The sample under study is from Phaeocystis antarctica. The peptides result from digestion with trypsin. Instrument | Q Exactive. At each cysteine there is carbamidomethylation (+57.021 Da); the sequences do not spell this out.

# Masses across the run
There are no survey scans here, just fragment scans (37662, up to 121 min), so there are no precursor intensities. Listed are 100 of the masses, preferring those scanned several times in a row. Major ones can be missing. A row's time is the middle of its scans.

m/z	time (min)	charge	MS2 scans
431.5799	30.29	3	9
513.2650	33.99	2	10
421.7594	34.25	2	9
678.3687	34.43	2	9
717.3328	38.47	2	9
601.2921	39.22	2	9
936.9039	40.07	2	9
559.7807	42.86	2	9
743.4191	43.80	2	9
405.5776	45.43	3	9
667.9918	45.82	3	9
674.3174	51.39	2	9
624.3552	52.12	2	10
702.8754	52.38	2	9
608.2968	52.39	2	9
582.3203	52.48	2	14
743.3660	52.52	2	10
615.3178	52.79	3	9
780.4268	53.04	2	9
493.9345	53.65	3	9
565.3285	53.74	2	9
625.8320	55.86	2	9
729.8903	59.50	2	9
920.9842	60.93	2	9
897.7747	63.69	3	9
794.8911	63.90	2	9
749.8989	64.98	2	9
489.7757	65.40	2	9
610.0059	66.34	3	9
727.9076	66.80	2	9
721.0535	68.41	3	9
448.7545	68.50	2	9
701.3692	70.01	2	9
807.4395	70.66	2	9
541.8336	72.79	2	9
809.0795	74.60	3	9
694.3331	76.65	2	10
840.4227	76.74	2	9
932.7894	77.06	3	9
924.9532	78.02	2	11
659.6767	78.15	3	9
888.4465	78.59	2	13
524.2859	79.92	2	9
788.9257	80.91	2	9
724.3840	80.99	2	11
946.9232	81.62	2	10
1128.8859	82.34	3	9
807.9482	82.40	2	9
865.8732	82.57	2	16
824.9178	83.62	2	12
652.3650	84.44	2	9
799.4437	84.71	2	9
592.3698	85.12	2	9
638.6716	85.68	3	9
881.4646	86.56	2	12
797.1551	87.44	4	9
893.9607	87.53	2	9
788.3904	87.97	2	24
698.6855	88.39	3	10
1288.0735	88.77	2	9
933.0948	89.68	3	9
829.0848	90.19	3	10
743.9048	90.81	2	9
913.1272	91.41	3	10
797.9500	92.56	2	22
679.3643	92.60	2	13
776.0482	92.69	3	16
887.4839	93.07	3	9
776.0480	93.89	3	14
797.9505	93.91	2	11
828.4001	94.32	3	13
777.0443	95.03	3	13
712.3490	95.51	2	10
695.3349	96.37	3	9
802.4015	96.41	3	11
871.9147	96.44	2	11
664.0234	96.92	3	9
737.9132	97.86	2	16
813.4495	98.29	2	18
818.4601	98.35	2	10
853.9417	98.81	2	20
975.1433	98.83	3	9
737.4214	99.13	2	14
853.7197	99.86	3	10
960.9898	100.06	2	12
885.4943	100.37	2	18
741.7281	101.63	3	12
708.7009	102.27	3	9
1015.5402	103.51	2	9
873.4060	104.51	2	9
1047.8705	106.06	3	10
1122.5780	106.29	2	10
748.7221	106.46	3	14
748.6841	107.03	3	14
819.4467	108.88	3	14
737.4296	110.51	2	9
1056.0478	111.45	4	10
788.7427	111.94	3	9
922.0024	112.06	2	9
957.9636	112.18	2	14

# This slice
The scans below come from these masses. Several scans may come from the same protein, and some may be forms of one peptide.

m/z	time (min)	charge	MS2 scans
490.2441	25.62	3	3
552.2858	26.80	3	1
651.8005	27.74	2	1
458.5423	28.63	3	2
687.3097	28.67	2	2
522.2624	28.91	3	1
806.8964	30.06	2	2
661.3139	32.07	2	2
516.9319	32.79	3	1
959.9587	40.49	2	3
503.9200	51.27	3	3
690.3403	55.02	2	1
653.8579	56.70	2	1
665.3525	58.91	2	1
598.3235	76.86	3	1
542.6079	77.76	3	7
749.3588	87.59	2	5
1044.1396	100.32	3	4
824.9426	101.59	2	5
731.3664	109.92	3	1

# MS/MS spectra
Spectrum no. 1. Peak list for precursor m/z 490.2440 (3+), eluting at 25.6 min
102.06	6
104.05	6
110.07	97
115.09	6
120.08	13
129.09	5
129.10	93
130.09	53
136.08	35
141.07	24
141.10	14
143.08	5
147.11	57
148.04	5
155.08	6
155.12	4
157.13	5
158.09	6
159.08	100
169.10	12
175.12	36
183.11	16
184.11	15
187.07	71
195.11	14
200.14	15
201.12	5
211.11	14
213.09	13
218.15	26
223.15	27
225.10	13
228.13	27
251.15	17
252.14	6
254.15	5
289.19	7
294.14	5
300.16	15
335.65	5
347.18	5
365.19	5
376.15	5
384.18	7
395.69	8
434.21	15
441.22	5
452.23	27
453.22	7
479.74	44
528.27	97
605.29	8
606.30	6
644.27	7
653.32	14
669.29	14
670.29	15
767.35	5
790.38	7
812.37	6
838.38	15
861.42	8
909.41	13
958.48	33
Candidates:
1) DALNPPAHSNYAAK | 0.99
Explained peaks:
* 147.11 = y1+
* 218.15 = y2+
* 289.19 = y3+
* 653.32 = y6+
* 790.38 = y7+
* 395.69 = y7++
* 861.42 = y8+
* 958.48 = y9+
* 479.74 = y9++
* 528.27 = y10++
* 187.07 = b2+
* 300.16 = b3+
* 129.10 = y1-H2O+
* 130.09 = y1-NH3+
* 200.14 = y2-H2O+
* 201.12 = y2-NH3+
* 159.08 = a2+
* 115.09 = int(AA-CO)
* 141.10 = int(PA-CO)
* 143.08 = int(AA)
* 169.10 = int(PA)
* 195.11 = int(PP)
* 225.10 = int(HS)
* 228.13 = int(LN)
* 110.07 = immonium H
* 136.08 = immonium Y

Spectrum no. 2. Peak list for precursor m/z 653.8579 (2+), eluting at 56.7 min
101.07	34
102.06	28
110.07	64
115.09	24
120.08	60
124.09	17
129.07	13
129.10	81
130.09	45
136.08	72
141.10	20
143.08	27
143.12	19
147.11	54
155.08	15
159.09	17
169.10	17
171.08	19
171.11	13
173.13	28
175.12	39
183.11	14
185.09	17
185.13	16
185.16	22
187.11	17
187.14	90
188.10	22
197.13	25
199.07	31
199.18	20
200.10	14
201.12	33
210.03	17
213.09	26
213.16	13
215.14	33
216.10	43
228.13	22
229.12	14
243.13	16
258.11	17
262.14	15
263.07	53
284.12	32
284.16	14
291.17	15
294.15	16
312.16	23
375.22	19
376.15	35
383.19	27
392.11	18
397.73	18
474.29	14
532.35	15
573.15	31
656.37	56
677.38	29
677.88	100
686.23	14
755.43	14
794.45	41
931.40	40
Candidates:
1) NTNYQLVVLDK | 0.99
Explained peaks:
* 147.11 = y1+
* 262.14 = y2+
* 375.22 = y3+
* 474.29 = y4+
* 216.10 = b2+
* 129.10 = y1-H2O+
* 130.09 = y1-NH3+
* 199.07 = b2-NH3+
* 188.10 = a2+
* 101.07 = immonium Q
* 136.08 = immonium Y

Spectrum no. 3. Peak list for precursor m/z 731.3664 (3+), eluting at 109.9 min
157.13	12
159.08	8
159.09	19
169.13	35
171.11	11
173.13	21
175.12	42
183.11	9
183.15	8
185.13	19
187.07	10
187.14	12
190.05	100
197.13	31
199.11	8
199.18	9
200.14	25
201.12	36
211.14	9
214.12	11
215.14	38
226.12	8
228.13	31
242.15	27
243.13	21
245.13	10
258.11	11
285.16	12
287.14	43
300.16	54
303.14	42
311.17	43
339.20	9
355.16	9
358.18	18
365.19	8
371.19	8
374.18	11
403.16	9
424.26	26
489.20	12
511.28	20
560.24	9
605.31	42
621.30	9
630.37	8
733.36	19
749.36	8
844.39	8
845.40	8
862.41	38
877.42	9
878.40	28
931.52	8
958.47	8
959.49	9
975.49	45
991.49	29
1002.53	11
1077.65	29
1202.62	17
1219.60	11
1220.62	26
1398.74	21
Candidates:
1) (ac)-M(ox)IADAFSPVNILEQGAQMAK | 0.99
Explained peaks:
* 605.31 = y6+
* 733.36 = y7+
* 862.41 = y8+
* 975.49 = y9+
* 1202.62 = y11+
* 1398.74 = y13+
* 190.05 = b1+
* 303.14 = b2+
* 374.18 = b3+
* 489.20 = b4+
* 560.24 = b5+
* 200.14 = y2-H2O+
* 201.12 = y2-NH3+
* 844.39 = y8-H2O+
* 958.47 = y9-NH3+
* 258.11 = int(ADA)
* 300.16 = int(IAD)
* 311.17 = int(PVN)
* 371.19 = int(LEQ)
* 424.26 = int(PVNI)
* 845.40 = y8-H2O+ iso1

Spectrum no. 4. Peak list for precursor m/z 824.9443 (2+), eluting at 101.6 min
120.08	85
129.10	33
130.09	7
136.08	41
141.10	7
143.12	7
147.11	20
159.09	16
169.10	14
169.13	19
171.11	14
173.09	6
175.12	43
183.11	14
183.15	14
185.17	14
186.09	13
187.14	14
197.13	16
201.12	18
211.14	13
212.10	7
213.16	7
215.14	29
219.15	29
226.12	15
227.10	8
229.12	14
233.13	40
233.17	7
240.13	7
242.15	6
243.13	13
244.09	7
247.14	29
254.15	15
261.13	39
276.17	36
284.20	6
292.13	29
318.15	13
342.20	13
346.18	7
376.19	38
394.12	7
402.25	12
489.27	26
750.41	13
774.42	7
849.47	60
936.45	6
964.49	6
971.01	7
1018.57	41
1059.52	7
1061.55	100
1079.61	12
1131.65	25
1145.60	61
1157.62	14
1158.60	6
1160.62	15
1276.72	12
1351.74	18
Candidates:
1) FVELVPDMPLAYVR | 0.99
Explained peaks:
* 175.12 = y1+
* 849.47 = y7+
* 964.49 = y8+
* 1061.55 = y9+
* 1160.62 = y10+
* 247.14 = b2+
* 376.19 = b3+
* 489.27 = b4+
* 219.15 = a2+
* 342.20 = int(VEL)
* 120.08 = immonium F
* 136.08 = immonium Y

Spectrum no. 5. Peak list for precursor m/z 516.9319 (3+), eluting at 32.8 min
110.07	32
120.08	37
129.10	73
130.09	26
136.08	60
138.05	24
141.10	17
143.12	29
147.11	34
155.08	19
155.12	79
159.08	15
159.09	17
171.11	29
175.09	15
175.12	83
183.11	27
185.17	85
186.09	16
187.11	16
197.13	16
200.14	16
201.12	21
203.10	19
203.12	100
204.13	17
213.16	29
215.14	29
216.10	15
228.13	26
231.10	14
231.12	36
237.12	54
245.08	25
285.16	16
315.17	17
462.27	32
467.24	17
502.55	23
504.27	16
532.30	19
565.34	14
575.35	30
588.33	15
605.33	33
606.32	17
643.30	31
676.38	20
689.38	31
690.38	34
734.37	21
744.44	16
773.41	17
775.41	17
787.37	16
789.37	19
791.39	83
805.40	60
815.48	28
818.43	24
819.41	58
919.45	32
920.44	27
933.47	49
Candidates:
1) VMVANTPMDTDKVK | 0.60
Explained peaks:
* 147.11 = y1+
* 933.47 = y8+
* 467.24 = y8++
* 231.12 = b2+
* 129.10 = y1-H2O+
* 130.09 = y1-NH3+
* 643.30 = b12-H2O++
* 203.12 = a2+

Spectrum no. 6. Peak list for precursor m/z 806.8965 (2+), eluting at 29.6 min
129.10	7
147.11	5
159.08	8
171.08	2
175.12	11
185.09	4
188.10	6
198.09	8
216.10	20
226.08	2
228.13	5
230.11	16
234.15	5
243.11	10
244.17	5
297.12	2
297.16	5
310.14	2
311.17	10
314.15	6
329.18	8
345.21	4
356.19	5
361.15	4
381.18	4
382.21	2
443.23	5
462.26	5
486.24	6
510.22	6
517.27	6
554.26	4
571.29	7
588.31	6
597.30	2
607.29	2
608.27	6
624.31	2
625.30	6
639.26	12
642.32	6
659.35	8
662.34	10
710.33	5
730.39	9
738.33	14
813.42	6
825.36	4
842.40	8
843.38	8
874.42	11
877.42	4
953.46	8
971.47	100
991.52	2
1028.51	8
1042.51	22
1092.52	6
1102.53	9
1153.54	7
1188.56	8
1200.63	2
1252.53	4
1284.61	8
Candidates:
1) NTLNQAPPDAEEVSK | 0.99
Explained peaks:
* 147.11 = y1+
* 234.15 = y2+
* 462.26 = y4+
* 662.34 = y6+
* 874.42 = y8+
* 971.47 = y9+
* 486.24 = y9++
* 1042.51 = y10+
* 1284.61 = y12+
* 216.10 = b2+
* 329.18 = b3+
* 443.23 = b4+
* 571.29 = b5+
* 642.32 = b6+
* 129.10 = y1-H2O+
* 953.46 = y9-H2O+
* 1153.54 = y11-NH3+
* 198.09 = b2-H2O+
* 311.17 = b3-H2O+
* 554.26 = b5-NH3+
* 624.31 = b6-H2O+
* 625.30 = b6-NH3+
* 188.10 = a2+
* 228.13 = int(LN)
* 243.11 = int(NQ)
* 297.16 = int(QAP)
* 310.14 = int(PPD)
* 314.15 = int(NQA)
* 356.19 = int(LNQ)
* 381.18 = int(APPD)
* 510.22 = int(PPDAE)
* 639.26 = int(PPDAEE)

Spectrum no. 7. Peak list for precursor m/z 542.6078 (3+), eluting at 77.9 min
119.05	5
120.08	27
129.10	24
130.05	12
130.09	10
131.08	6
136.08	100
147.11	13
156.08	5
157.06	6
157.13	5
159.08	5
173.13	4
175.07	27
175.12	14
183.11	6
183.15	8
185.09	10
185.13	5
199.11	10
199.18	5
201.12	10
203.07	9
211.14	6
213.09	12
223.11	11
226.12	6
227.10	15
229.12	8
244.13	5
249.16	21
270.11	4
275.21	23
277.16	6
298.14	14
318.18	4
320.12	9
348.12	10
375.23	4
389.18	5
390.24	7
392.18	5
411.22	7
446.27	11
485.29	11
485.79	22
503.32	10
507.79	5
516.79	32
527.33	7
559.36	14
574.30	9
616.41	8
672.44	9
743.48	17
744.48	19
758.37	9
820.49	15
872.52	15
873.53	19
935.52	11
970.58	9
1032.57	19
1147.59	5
Candidates:
1) DSYLDPDGFLLDKK | 0.99
Explained peaks:
* 147.11 = y1+
* 275.21 = y2+
* 390.24 = y3+
* 503.32 = y4+
* 616.41 = y5+
* 820.49 = y7+
* 935.52 = y8+
* 1032.57 = y9+
* 516.79 = y9++
* 1147.59 = y10+
* 574.30 = y10++
* 203.07 = b2+
* 129.10 = y1-H2O+
* 130.09 = y1-NH3+
* 507.79 = y9-H2O++
* 348.12 = b3-H2O+
* 175.07 = a2+
* 185.09 = int(DP-CO)
* 201.12 = int(LD-CO)
* 213.09 = int(DP)
* 229.12 = int(LD)
* 244.13 = int(DK)
* 249.16 = int(YL-CO)
* 270.11 = int(PDG)
* 277.16 = int(YL)
* 318.18 = int(GFL)
* 320.12 = int(DGF)
* 392.18 = int(YLD)
* 120.08 = immonium F
* 136.08 = immonium Y

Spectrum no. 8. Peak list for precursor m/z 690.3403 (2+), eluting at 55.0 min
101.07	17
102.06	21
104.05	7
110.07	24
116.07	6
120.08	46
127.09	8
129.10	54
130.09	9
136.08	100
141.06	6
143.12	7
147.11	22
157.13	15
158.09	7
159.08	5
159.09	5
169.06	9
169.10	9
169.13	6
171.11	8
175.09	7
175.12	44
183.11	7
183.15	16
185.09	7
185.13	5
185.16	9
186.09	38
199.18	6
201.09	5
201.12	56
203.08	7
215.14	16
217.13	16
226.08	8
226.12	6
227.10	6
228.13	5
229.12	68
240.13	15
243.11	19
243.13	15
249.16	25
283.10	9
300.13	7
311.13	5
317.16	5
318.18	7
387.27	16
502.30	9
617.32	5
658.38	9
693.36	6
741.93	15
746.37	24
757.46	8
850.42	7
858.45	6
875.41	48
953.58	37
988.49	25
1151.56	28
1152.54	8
Candidates:
1) VEYLEEDDIVR | 0.99
Explained peaks:
* 175.12 = y1+
* 387.27 = y3+
* 502.30 = y4+
* 617.32 = y5+
* 746.37 = y6+
* 875.41 = y7+
* 988.49 = y8+
* 1151.56 = y9+
* 229.12 = b2+
* 158.09 = y1-NH3+
* 201.12 = a2+
* 102.06 = immonium E
* 136.08 = immonium Y
Probable second peptide in the scan: GQNQPVVNLLNGK/2 at m/z 690.88, with y1+ 147.11, b2+ 186.09, b3+ 300.13, y3+ 318.18, y6+ 658.38, y7+ 757.46

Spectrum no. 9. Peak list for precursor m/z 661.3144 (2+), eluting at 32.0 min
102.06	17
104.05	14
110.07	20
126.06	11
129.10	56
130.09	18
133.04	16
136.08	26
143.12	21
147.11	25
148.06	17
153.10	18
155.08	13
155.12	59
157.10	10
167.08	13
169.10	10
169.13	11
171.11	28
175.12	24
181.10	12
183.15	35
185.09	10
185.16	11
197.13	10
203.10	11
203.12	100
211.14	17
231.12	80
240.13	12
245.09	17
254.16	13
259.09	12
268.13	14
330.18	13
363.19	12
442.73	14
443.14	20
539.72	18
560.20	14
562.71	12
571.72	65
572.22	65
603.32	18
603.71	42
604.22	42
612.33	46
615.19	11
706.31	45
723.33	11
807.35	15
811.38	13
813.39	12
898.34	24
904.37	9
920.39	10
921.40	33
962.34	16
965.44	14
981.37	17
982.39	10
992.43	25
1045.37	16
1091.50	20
Candidates:
1) VMVANTPMDTDK | 0.99
Explained peaks:
* 147.11 = y1+
* 363.19 = y3+
* 706.31 = y6+
* 807.35 = y7+
* 921.40 = y8+
* 992.43 = y9+
* 1091.50 = y10+
* 231.12 = b2+
* 330.18 = b3+
* 129.10 = y1-H2O+
* 130.09 = y1-NH3+
* 904.37 = y8-NH3+
* 203.12 = a2+
* 560.20 = int(PMDTD)
* 104.05 = immonium M

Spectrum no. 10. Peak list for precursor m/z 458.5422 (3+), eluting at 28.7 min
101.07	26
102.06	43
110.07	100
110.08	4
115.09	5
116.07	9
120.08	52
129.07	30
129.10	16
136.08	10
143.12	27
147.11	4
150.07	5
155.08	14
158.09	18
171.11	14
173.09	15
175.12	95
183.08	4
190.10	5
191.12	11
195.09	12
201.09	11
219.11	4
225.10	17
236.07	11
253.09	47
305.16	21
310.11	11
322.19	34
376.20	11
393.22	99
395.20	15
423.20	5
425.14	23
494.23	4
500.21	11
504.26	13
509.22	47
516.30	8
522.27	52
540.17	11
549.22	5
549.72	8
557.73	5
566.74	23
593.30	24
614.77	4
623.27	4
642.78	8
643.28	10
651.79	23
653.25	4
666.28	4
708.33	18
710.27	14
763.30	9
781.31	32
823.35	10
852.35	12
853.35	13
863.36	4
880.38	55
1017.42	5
Candidates:
1) AGIDHGDDAEAFR | 0.99
Explained peaks:
* 175.12 = y1+
* 322.19 = y2+
* 393.22 = y3+
* 522.27 = y4+
* 593.30 = y5+
* 708.33 = y6+
* 823.35 = y7+
* 880.38 = y8+
* 509.22 = y9++
* 566.74 = y10++
* 623.27 = y11++
* 651.79 = y12++
* 129.07 = b2+
* 494.23 = b5+
* 666.28 = b7+
* 781.31 = b8+
* 852.35 = b9+
* 158.09 = y1-NH3+
* 305.16 = y2-NH3+
* 376.20 = y3-NH3+
* 504.26 = y4-H2O+
* 863.36 = y8-NH3+
* 500.21 = y9-H2O++
* 557.73 = y10-H2O++
* 642.78 = y12-H2O++
* 763.30 = b8-H2O+
* 101.07 = a2+
* 143.12 = int(GI-CO)
* 171.11 = int(GI)
* 173.09 = int(AE-CO)
* 183.08 = int(AE-H2O)
* 191.12 = int(AF-CO)
* 195.09 = int(HG)
* 201.09 = int(AE)
* 219.11 = int(AF)
* 225.10 = int(DH-CO)
* 253.09 = int(DH)
* 310.11 = int(DHG)
* 423.20 = int(GIDH)
* 425.14 = int(DHGD)
* 102.06 = immonium E
* 110.07 = immonium H
* 120.08 = immonium F
* 643.28 = y12-H2O++ iso1
* 853.35 = b9+ iso1

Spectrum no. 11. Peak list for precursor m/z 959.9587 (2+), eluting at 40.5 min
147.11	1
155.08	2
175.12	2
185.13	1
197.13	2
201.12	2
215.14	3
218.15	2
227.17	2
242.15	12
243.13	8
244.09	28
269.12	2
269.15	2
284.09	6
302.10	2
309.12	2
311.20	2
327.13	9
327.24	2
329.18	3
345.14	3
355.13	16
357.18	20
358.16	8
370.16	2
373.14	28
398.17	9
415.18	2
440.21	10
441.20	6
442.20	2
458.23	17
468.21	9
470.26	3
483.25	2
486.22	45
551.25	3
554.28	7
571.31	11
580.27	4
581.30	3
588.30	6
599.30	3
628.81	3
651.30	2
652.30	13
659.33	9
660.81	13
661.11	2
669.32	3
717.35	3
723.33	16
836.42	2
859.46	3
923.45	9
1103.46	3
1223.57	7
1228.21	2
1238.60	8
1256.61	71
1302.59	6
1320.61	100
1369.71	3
Candidates:
1) IEDGAIPGNESIATGM(ox)EAK | 0.99
Explained peaks:
* 147.11 = y1+
* 218.15 = y2+
* 551.25 = y5+
* 652.30 = y6+
* 723.33 = y7+
* 836.42 = y8+
* 923.45 = y9+
* 1223.57 = y12+
* 1320.61 = y13+
* 660.81 = y13++
* 717.35 = y14++
* 243.13 = b2+
* 358.16 = b3+
* 415.18 = b4+
* 486.22 = b5+
* 599.30 = b6+
* 201.12 = y2-NH3+
* 329.18 = y3-H2O+
* 588.30 = y6-CH4SO+
* 659.33 = y7-CH4SO+
* 859.46 = y9-CH4SO+
* 1256.61 = y13-CH4SO+
* 1302.59 = y13-H2O+
* 628.81 = y13-CH4SO++
* 1369.71 = y14-CH4SO+
* 468.21 = b5-H2O+
* 581.30 = b6-H2O+
* 215.14 = a2+
* 458.23 = a5+
* 571.31 = a6+
* 155.08 = int(PG)
* 185.13 = int(AI)
* 242.15 = int(GAI)
* 244.09 = int(NE)
* 269.12 = int(PGN)
* 284.09 = int(EDG-H2O)
* 302.10 = int(EDG)
* 357.18 = int(DGAI)
* 373.14 = int(EDGA)
* 398.17 = int(PGNE)

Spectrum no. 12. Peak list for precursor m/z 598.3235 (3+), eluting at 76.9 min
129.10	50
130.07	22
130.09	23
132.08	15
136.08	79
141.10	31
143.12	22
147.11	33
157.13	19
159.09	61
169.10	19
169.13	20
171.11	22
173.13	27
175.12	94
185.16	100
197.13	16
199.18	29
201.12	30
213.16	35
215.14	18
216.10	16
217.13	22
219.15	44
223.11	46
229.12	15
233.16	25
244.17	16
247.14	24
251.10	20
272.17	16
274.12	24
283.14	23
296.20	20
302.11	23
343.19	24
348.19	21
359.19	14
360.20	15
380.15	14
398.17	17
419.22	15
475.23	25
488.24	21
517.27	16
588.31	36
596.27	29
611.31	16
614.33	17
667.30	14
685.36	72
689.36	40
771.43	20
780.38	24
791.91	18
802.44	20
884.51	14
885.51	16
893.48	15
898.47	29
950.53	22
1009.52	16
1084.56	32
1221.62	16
Candidates:
1) VIM(ox)IVHWGGVPANLDR | 0.99
Explained peaks:
* 175.12 = y1+
* 517.27 = y4+
* 588.31 = y5+
* 685.36 = y6+
* 343.19 = y6++
* 898.47 = y9+
* 1084.56 = y10+
* 1221.62 = y11+
* 611.31 = y11++
* 213.16 = b2+
* 360.20 = b3+
* 1009.52 = b9+
* 296.20 = b3-CH4SO+
* 185.16 = a2+
* 159.09 = immonium W

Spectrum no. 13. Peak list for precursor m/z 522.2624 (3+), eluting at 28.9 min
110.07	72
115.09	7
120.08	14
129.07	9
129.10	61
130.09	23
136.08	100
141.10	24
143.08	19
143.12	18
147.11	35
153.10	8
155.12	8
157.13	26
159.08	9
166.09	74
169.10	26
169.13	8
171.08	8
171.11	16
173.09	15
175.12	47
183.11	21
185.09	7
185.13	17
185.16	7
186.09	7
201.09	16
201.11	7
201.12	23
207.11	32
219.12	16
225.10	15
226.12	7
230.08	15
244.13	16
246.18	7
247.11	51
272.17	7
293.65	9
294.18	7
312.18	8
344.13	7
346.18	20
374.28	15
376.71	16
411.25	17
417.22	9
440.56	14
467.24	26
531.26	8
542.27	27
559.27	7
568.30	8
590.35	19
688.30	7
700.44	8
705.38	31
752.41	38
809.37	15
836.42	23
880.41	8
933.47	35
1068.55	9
Candidates:
1) VM(ox)VANTPMDTDKVK | 0.99
Explained peaks:
* 147.11 = y1+
* 246.18 = y2+
* 374.28 = y3+
* 590.35 = y5+
* 705.38 = y6+
* 836.42 = y7+
* 933.47 = y8+
* 467.24 = y8++
* 247.11 = b2+
* 346.18 = b3+
* 417.22 = b4+
* 531.26 = b5+
* 129.10 = y1-H2O+
* 130.09 = y1-NH3+
* 183.11 = b2-CH4SO+
* 568.30 = b6-CH4SO+
* 219.12 = a2+
* 344.13 = int(PMD)
* 688.30 = int(PMDTDK)

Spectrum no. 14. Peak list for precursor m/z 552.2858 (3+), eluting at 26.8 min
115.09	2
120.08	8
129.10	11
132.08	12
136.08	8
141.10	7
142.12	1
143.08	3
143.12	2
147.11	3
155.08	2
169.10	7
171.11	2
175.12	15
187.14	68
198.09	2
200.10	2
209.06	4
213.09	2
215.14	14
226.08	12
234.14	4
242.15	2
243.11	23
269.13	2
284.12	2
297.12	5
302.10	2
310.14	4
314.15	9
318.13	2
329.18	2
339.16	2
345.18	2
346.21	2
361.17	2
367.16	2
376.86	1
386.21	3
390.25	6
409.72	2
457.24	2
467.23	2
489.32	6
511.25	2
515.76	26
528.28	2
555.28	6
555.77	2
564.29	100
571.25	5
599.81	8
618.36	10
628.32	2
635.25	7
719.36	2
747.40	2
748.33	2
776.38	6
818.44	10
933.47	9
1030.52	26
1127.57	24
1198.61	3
Candidates:
1) TLNQAPPDAEEVSKR | 0.99
Explained peaks:
* 175.12 = y1+
* 390.25 = y3+
* 489.32 = y4+
* 618.36 = y5+
* 747.40 = y6+
* 818.44 = y7+
* 409.72 = y7++
* 933.47 = y8+
* 467.23 = y8++
* 1030.52 = y9+
* 515.76 = y9++
* 1127.57 = y10+
* 564.29 = y10++
* 1198.61 = y11+
* 599.81 = y11++
* 215.14 = b2+
* 329.18 = b3+
* 457.24 = b4+
* 528.28 = b5+
* 555.28 = y10-H2O++
* 555.77 = y10-NH3++
* 511.25 = b5-NH3+
* 187.14 = a2+
* 141.10 = int(AP-CO)
* 169.10 = int(AP)
* 200.10 = int(QA)
* 213.09 = int(PD)
* 243.11 = int(NQ)
* 284.12 = int(PDA)
* 310.14 = int(PPD)
* 314.15 = int(NQA)

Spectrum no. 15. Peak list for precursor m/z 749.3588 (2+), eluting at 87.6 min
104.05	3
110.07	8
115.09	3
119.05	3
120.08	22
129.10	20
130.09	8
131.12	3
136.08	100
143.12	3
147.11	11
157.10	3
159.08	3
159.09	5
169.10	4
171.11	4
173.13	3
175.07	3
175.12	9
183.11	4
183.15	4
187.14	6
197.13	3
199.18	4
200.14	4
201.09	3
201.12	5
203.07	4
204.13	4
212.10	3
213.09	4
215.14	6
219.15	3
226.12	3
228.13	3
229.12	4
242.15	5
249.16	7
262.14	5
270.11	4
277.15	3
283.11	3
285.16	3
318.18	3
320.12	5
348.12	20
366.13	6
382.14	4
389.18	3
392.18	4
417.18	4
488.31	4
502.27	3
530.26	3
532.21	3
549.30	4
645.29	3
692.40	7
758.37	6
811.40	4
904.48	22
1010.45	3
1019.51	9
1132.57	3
Against scan 7, this peptide measures about 128.10 Da lighter. Recurring here: that scan's b2+ and y1+. Shifted by that mass: that scan's y3+ to 262.14 (y2+ here), y5+ to 488.31 (y4+ here), y7+ to 692.40 (y6+ here), y9+ to 904.48 (y8+ here), y10+ to 1019.51 (y9+ here).
Candidates:
1) DSYLDPDGFLLDK | 0.99
Explained peaks:
* 147.11 = y1+
* 262.14 = y2+
* 488.31 = y4+
* 692.40 = y6+
* 904.48 = y8+
* 1019.51 = y9+
* 203.07 = b2+
* 366.13 = b3+
* 129.10 = y1-H2O+
* 130.09 = y1-NH3+
* 348.12 = b3-H2O+
* 175.07 = a2+
* 201.12 = int(LD-CO)
* 213.09 = int(DP)
* 229.12 = int(LD)
* 249.16 = int(YL-CO)
* 270.11 = int(PDG)
* 277.15 = int(YL)
* 318.18 = int(GFL)
* 320.12 = int(DGF)
* 392.18 = int(YLD)
* 417.18 = int(PDGF)
* 120.08 = immonium F
* 136.08 = immonium Y

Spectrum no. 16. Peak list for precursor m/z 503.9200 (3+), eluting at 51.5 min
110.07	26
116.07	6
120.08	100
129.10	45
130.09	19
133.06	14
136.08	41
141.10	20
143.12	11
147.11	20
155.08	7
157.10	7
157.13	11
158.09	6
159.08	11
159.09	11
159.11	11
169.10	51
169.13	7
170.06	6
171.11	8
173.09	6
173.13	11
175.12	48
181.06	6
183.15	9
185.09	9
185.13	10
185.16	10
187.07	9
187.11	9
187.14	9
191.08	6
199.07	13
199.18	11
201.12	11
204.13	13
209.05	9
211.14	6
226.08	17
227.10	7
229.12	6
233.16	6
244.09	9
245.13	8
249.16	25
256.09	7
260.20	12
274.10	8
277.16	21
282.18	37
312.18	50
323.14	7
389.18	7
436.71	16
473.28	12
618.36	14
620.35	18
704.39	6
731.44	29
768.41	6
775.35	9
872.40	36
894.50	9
Candidates:
1) ENPAIIPSFNDHR | 0.90
Explained peaks:
* 175.12 = y1+
* 312.18 = y2+
* 775.35 = y6+
* 872.40 = y7+
* 436.71 = y7++
* 244.09 = b2+
* 158.09 = y1-NH3+
* 226.08 = b2-H2O+
* 323.14 = b3-H2O+
* 282.18 = int(PAI)
* 110.07 = immonium H
* 120.08 = immonium F

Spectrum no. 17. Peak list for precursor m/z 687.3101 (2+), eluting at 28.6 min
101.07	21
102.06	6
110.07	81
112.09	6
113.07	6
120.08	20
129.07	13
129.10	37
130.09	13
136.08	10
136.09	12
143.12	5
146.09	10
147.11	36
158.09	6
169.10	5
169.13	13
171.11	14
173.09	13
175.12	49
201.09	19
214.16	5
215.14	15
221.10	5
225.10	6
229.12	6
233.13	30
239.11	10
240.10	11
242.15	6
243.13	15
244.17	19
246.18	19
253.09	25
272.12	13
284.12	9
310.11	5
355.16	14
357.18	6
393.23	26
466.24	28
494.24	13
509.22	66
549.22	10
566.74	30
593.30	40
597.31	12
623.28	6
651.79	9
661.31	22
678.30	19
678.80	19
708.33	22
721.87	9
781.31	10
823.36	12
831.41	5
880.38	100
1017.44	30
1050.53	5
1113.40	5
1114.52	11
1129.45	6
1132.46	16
The same neutral mass as scan 10, in a different charge state and at about the same time. The peaks in common include scan 10's y5+, y6+, y7+, y8+, y9++, y10++, y11++ and y12++.
Candidates:
1) AGIDHGDDAEAFR | 0.99
Explained peaks:
* 175.12 = y1+
* 393.23 = y3+
* 593.30 = y5+
* 708.33 = y6+
* 823.36 = y7+
* 880.38 = y8+
* 1017.44 = y9+
* 509.22 = y9++
* 1132.46 = y10+
* 566.74 = y10++
* 623.28 = y11++
* 651.79 = y12++
* 129.07 = b2+
* 242.15 = b3+
* 357.18 = b4+
* 494.24 = b5+
* 781.31 = b8+
* 158.09 = y1-NH3+
* 101.07 = a2+
* 214.16 = a3+
* 466.24 = a5+
* 678.30 = prec-H2O++
* 143.12 = int(GI-CO)
* 171.11 = int(GI)
* 173.09 = int(AE-CO)
* 201.09 = int(AE)
* 225.10 = int(DH-CO)
* 229.12 = int(ID)
* 253.09 = int(DH)
* 272.12 = int(AEA)
* 310.11 = int(DHG)
* 102.06 = immonium E
* 110.07 = immonium H
* 112.09 = immonium R-NH3
* 120.08 = immonium F
* 678.80 = prec-H2O++ iso1

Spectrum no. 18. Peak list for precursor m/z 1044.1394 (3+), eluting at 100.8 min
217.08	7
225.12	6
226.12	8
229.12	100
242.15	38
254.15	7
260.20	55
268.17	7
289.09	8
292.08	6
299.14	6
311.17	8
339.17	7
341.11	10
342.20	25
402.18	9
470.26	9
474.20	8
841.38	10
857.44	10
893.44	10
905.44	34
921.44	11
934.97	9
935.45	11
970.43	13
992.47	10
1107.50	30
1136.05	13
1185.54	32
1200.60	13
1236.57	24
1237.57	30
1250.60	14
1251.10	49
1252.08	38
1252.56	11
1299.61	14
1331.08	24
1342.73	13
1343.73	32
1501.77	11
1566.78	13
Candidates:
1) VELQCMGVDDDGFVSLLTDDGGM(ox)REDIK | 0.90
Explained peaks:
* 260.20 = y2+
* 921.44 = y8+
* 1252.56 = y11+
* 934.97 = y17++
* 992.47 = y18++
* 1107.50 = y20++
* 1185.54 = y22++
* 1331.08 = y24++
* 229.12 = b2+
* 342.20 = b3+
* 470.26 = b4+
* 857.44 = y8-CH4SO+
* 402.18 = int(LQC)

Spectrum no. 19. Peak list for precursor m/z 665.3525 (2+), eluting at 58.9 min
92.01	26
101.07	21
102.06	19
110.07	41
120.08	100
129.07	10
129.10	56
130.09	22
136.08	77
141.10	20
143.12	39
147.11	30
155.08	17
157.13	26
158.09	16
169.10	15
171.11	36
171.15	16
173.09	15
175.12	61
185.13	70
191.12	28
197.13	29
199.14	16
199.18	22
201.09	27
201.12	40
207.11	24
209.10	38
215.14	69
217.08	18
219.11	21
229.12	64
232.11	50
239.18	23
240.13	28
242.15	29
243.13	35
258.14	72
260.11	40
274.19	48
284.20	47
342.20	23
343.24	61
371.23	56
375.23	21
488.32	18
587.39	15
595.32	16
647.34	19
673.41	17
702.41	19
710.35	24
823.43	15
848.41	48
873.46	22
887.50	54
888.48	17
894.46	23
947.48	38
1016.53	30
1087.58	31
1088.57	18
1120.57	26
Candidates:
1) ELAEGQDVLSLR | 0.99
Explained peaks:
* 175.12 = y1+
* 375.23 = y3+
* 488.32 = y4+
* 587.39 = y5+
* 702.41 = y6+
* 887.50 = y8+
* 1016.53 = y9+
* 1087.58 = y10+
* 243.13 = b2+
* 158.09 = y1-NH3+
* 102.06 = a1+
* 215.14 = a2+
* 101.07 = immonium Q

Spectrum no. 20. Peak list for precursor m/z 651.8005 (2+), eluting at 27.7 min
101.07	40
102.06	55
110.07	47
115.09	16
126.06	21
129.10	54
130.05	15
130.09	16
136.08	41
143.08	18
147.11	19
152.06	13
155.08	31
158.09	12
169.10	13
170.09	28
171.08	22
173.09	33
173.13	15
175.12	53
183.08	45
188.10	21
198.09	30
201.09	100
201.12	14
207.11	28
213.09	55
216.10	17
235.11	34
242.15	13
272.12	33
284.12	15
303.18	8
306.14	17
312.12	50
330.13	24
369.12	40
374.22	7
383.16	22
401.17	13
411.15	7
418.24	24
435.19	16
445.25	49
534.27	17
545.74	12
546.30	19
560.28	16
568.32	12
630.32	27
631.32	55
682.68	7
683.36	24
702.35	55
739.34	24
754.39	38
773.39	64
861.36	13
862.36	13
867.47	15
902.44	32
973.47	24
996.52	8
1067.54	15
Candidates:
1) EAEAEAAADAAAGR | 0.99
Explained peaks:
* 175.12 = y1+
* 303.18 = y3+
* 374.22 = y4+
* 445.25 = y5+
* 560.28 = y6+
* 631.32 = y7+
* 702.35 = y8+
* 773.39 = y9+
* 902.44 = y10+
* 973.47 = y11+
* 201.09 = b2+
* 330.13 = b3+
* 401.17 = b4+
* 158.09 = y1-NH3+
* 183.08 = b2-H2O+
* 312.12 = b3-H2O+
* 383.16 = b4-H2O+
* 102.06 = a1+
* 173.09 = a2+
* 115.09 = int(AA-CO)
* 143.08 = int(AA)
* 272.12 = int(AEA)
Probable second peptide in the scan: YAAEIAHNVSAR/2 at m/z 651.33, with b2+ 235.11, b3+ 306.14, b4+ 435.19, y5+ 546.30, y6+ 683.36, y7+ 754.39, y9+ 996.52

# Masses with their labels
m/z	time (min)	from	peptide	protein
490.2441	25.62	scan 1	DALNPPAHSNYAAK	Uncharacterized protein (A0A7S0I3B8)
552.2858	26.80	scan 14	TLNQAPPDAEEVSKR	Eukaryotic translation initiation factor 5A (A0A6T7TZ18)
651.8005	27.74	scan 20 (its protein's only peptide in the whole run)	EAEAEAAADAAAGR	Uncharacterized protein (A0A7S0EFQ6) (rests on one peptide)
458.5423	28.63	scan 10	AGIDHGDDAEAFR	CCT-beta (A0A7S0NE50)
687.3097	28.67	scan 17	AGIDHGDDAEAFR	CCT-beta (A0A7S0NE50)
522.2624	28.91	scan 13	VM(ox)VANTPMDTDKVK	CCT-beta (A0A7S0NE50)
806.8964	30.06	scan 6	NTLNQAPPDAEEVSK	Eukaryotic translation initiation factor 5A (A0A6T7TZ18)
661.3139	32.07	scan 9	VMVANTPMDTDK	CCT-beta (A0A7S0NE50)
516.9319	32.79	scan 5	VMVANTPMDTDKVK (uncertain)	CCT-beta (A0A7S0NE50), if the peptide is right
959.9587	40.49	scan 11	IEDGAIPGNESIATGM(ox)EAK	Uncharacterized protein (A0A7S0F556)
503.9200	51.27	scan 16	ENPAIIPSFNDHR	Uncharacterized protein (A0A7S0F556)
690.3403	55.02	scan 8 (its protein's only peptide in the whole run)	VEYLEEDDIVR	ubiquitinyl hydrolase 1 (A0A7S0EGK3) (rests on one peptide)
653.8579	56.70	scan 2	NTNYQLVVLDK	NAD-dependent epimerase/dehydratase domain-containing protein (A0A7S0ECJ3)
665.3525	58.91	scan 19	ELAEGQDVLSLR	HTH La-type RNA-binding domain-containing protein (A0A7S0F0H5)
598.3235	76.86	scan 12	VIM(ox)IVHWGGVPANLDR	NAD-dependent epimerase/dehydratase domain-containing protein (A0A7S0ECJ3)
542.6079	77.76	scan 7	DSYLDPDGFLLDKK	CCT-beta (A0A7S0NE50)
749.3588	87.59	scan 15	DSYLDPDGFLLDK	CCT-beta (A0A7S0NE50)
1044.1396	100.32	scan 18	VELQCMGVDDDGFVSLLTDDGGM(ox)REDIK	Eukaryotic translation initiation factor 5A (A0A6T7TZ18)
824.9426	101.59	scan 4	FVELVPDMPLAYVR	HTH La-type RNA-binding domain-containing protein (A0A7S0F0H5)
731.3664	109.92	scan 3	(ac)-M(ox)IADAFSPVNILEQGAQMAK	CCT-beta (A0A7S0NE50)

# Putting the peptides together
- Scans 2 and 12: 2 peptides of NAD-dependent epimerase/dehydratase domain-containing protein (PANT1444_LOCUS6336, A0A7S0ECJ3). These scans cover residues 139-154 and 432-442 of its 779 residues.
- Scans 3, 7, 9, 10, 13, 15 and 17: 6 peptides of CCT-beta (PANT1444_LOCUS19259, A0A7S0NE50). These scans cover residues 1-20, 144-156, 211-224 and 238-251 of its 532 residues. Scan 5 may belong here too.
- Scans 4 and 19: 2 peptides of HTH La-type RNA-binding domain-containing protein (PANT1444_LOCUS14113, A0A7S0F0H5). These scans cover residues 301-312 and 324-337 of its 390 residues.
- Scans 6, 14 and 18: 3 peptides of Eukaryotic translation initiation factor 5A (PANT1444_LOCUS20093, A0A6T7TZ18). These scans cover residues 89-116 and 119-134 of its 166 residues.
- Scans 11 and 16: 2 peptides of Uncharacterized protein (PANT1444_LOCUS16410, A0A7S0F556). These scans cover residues 30-48 and 71-83 of its 121 residues.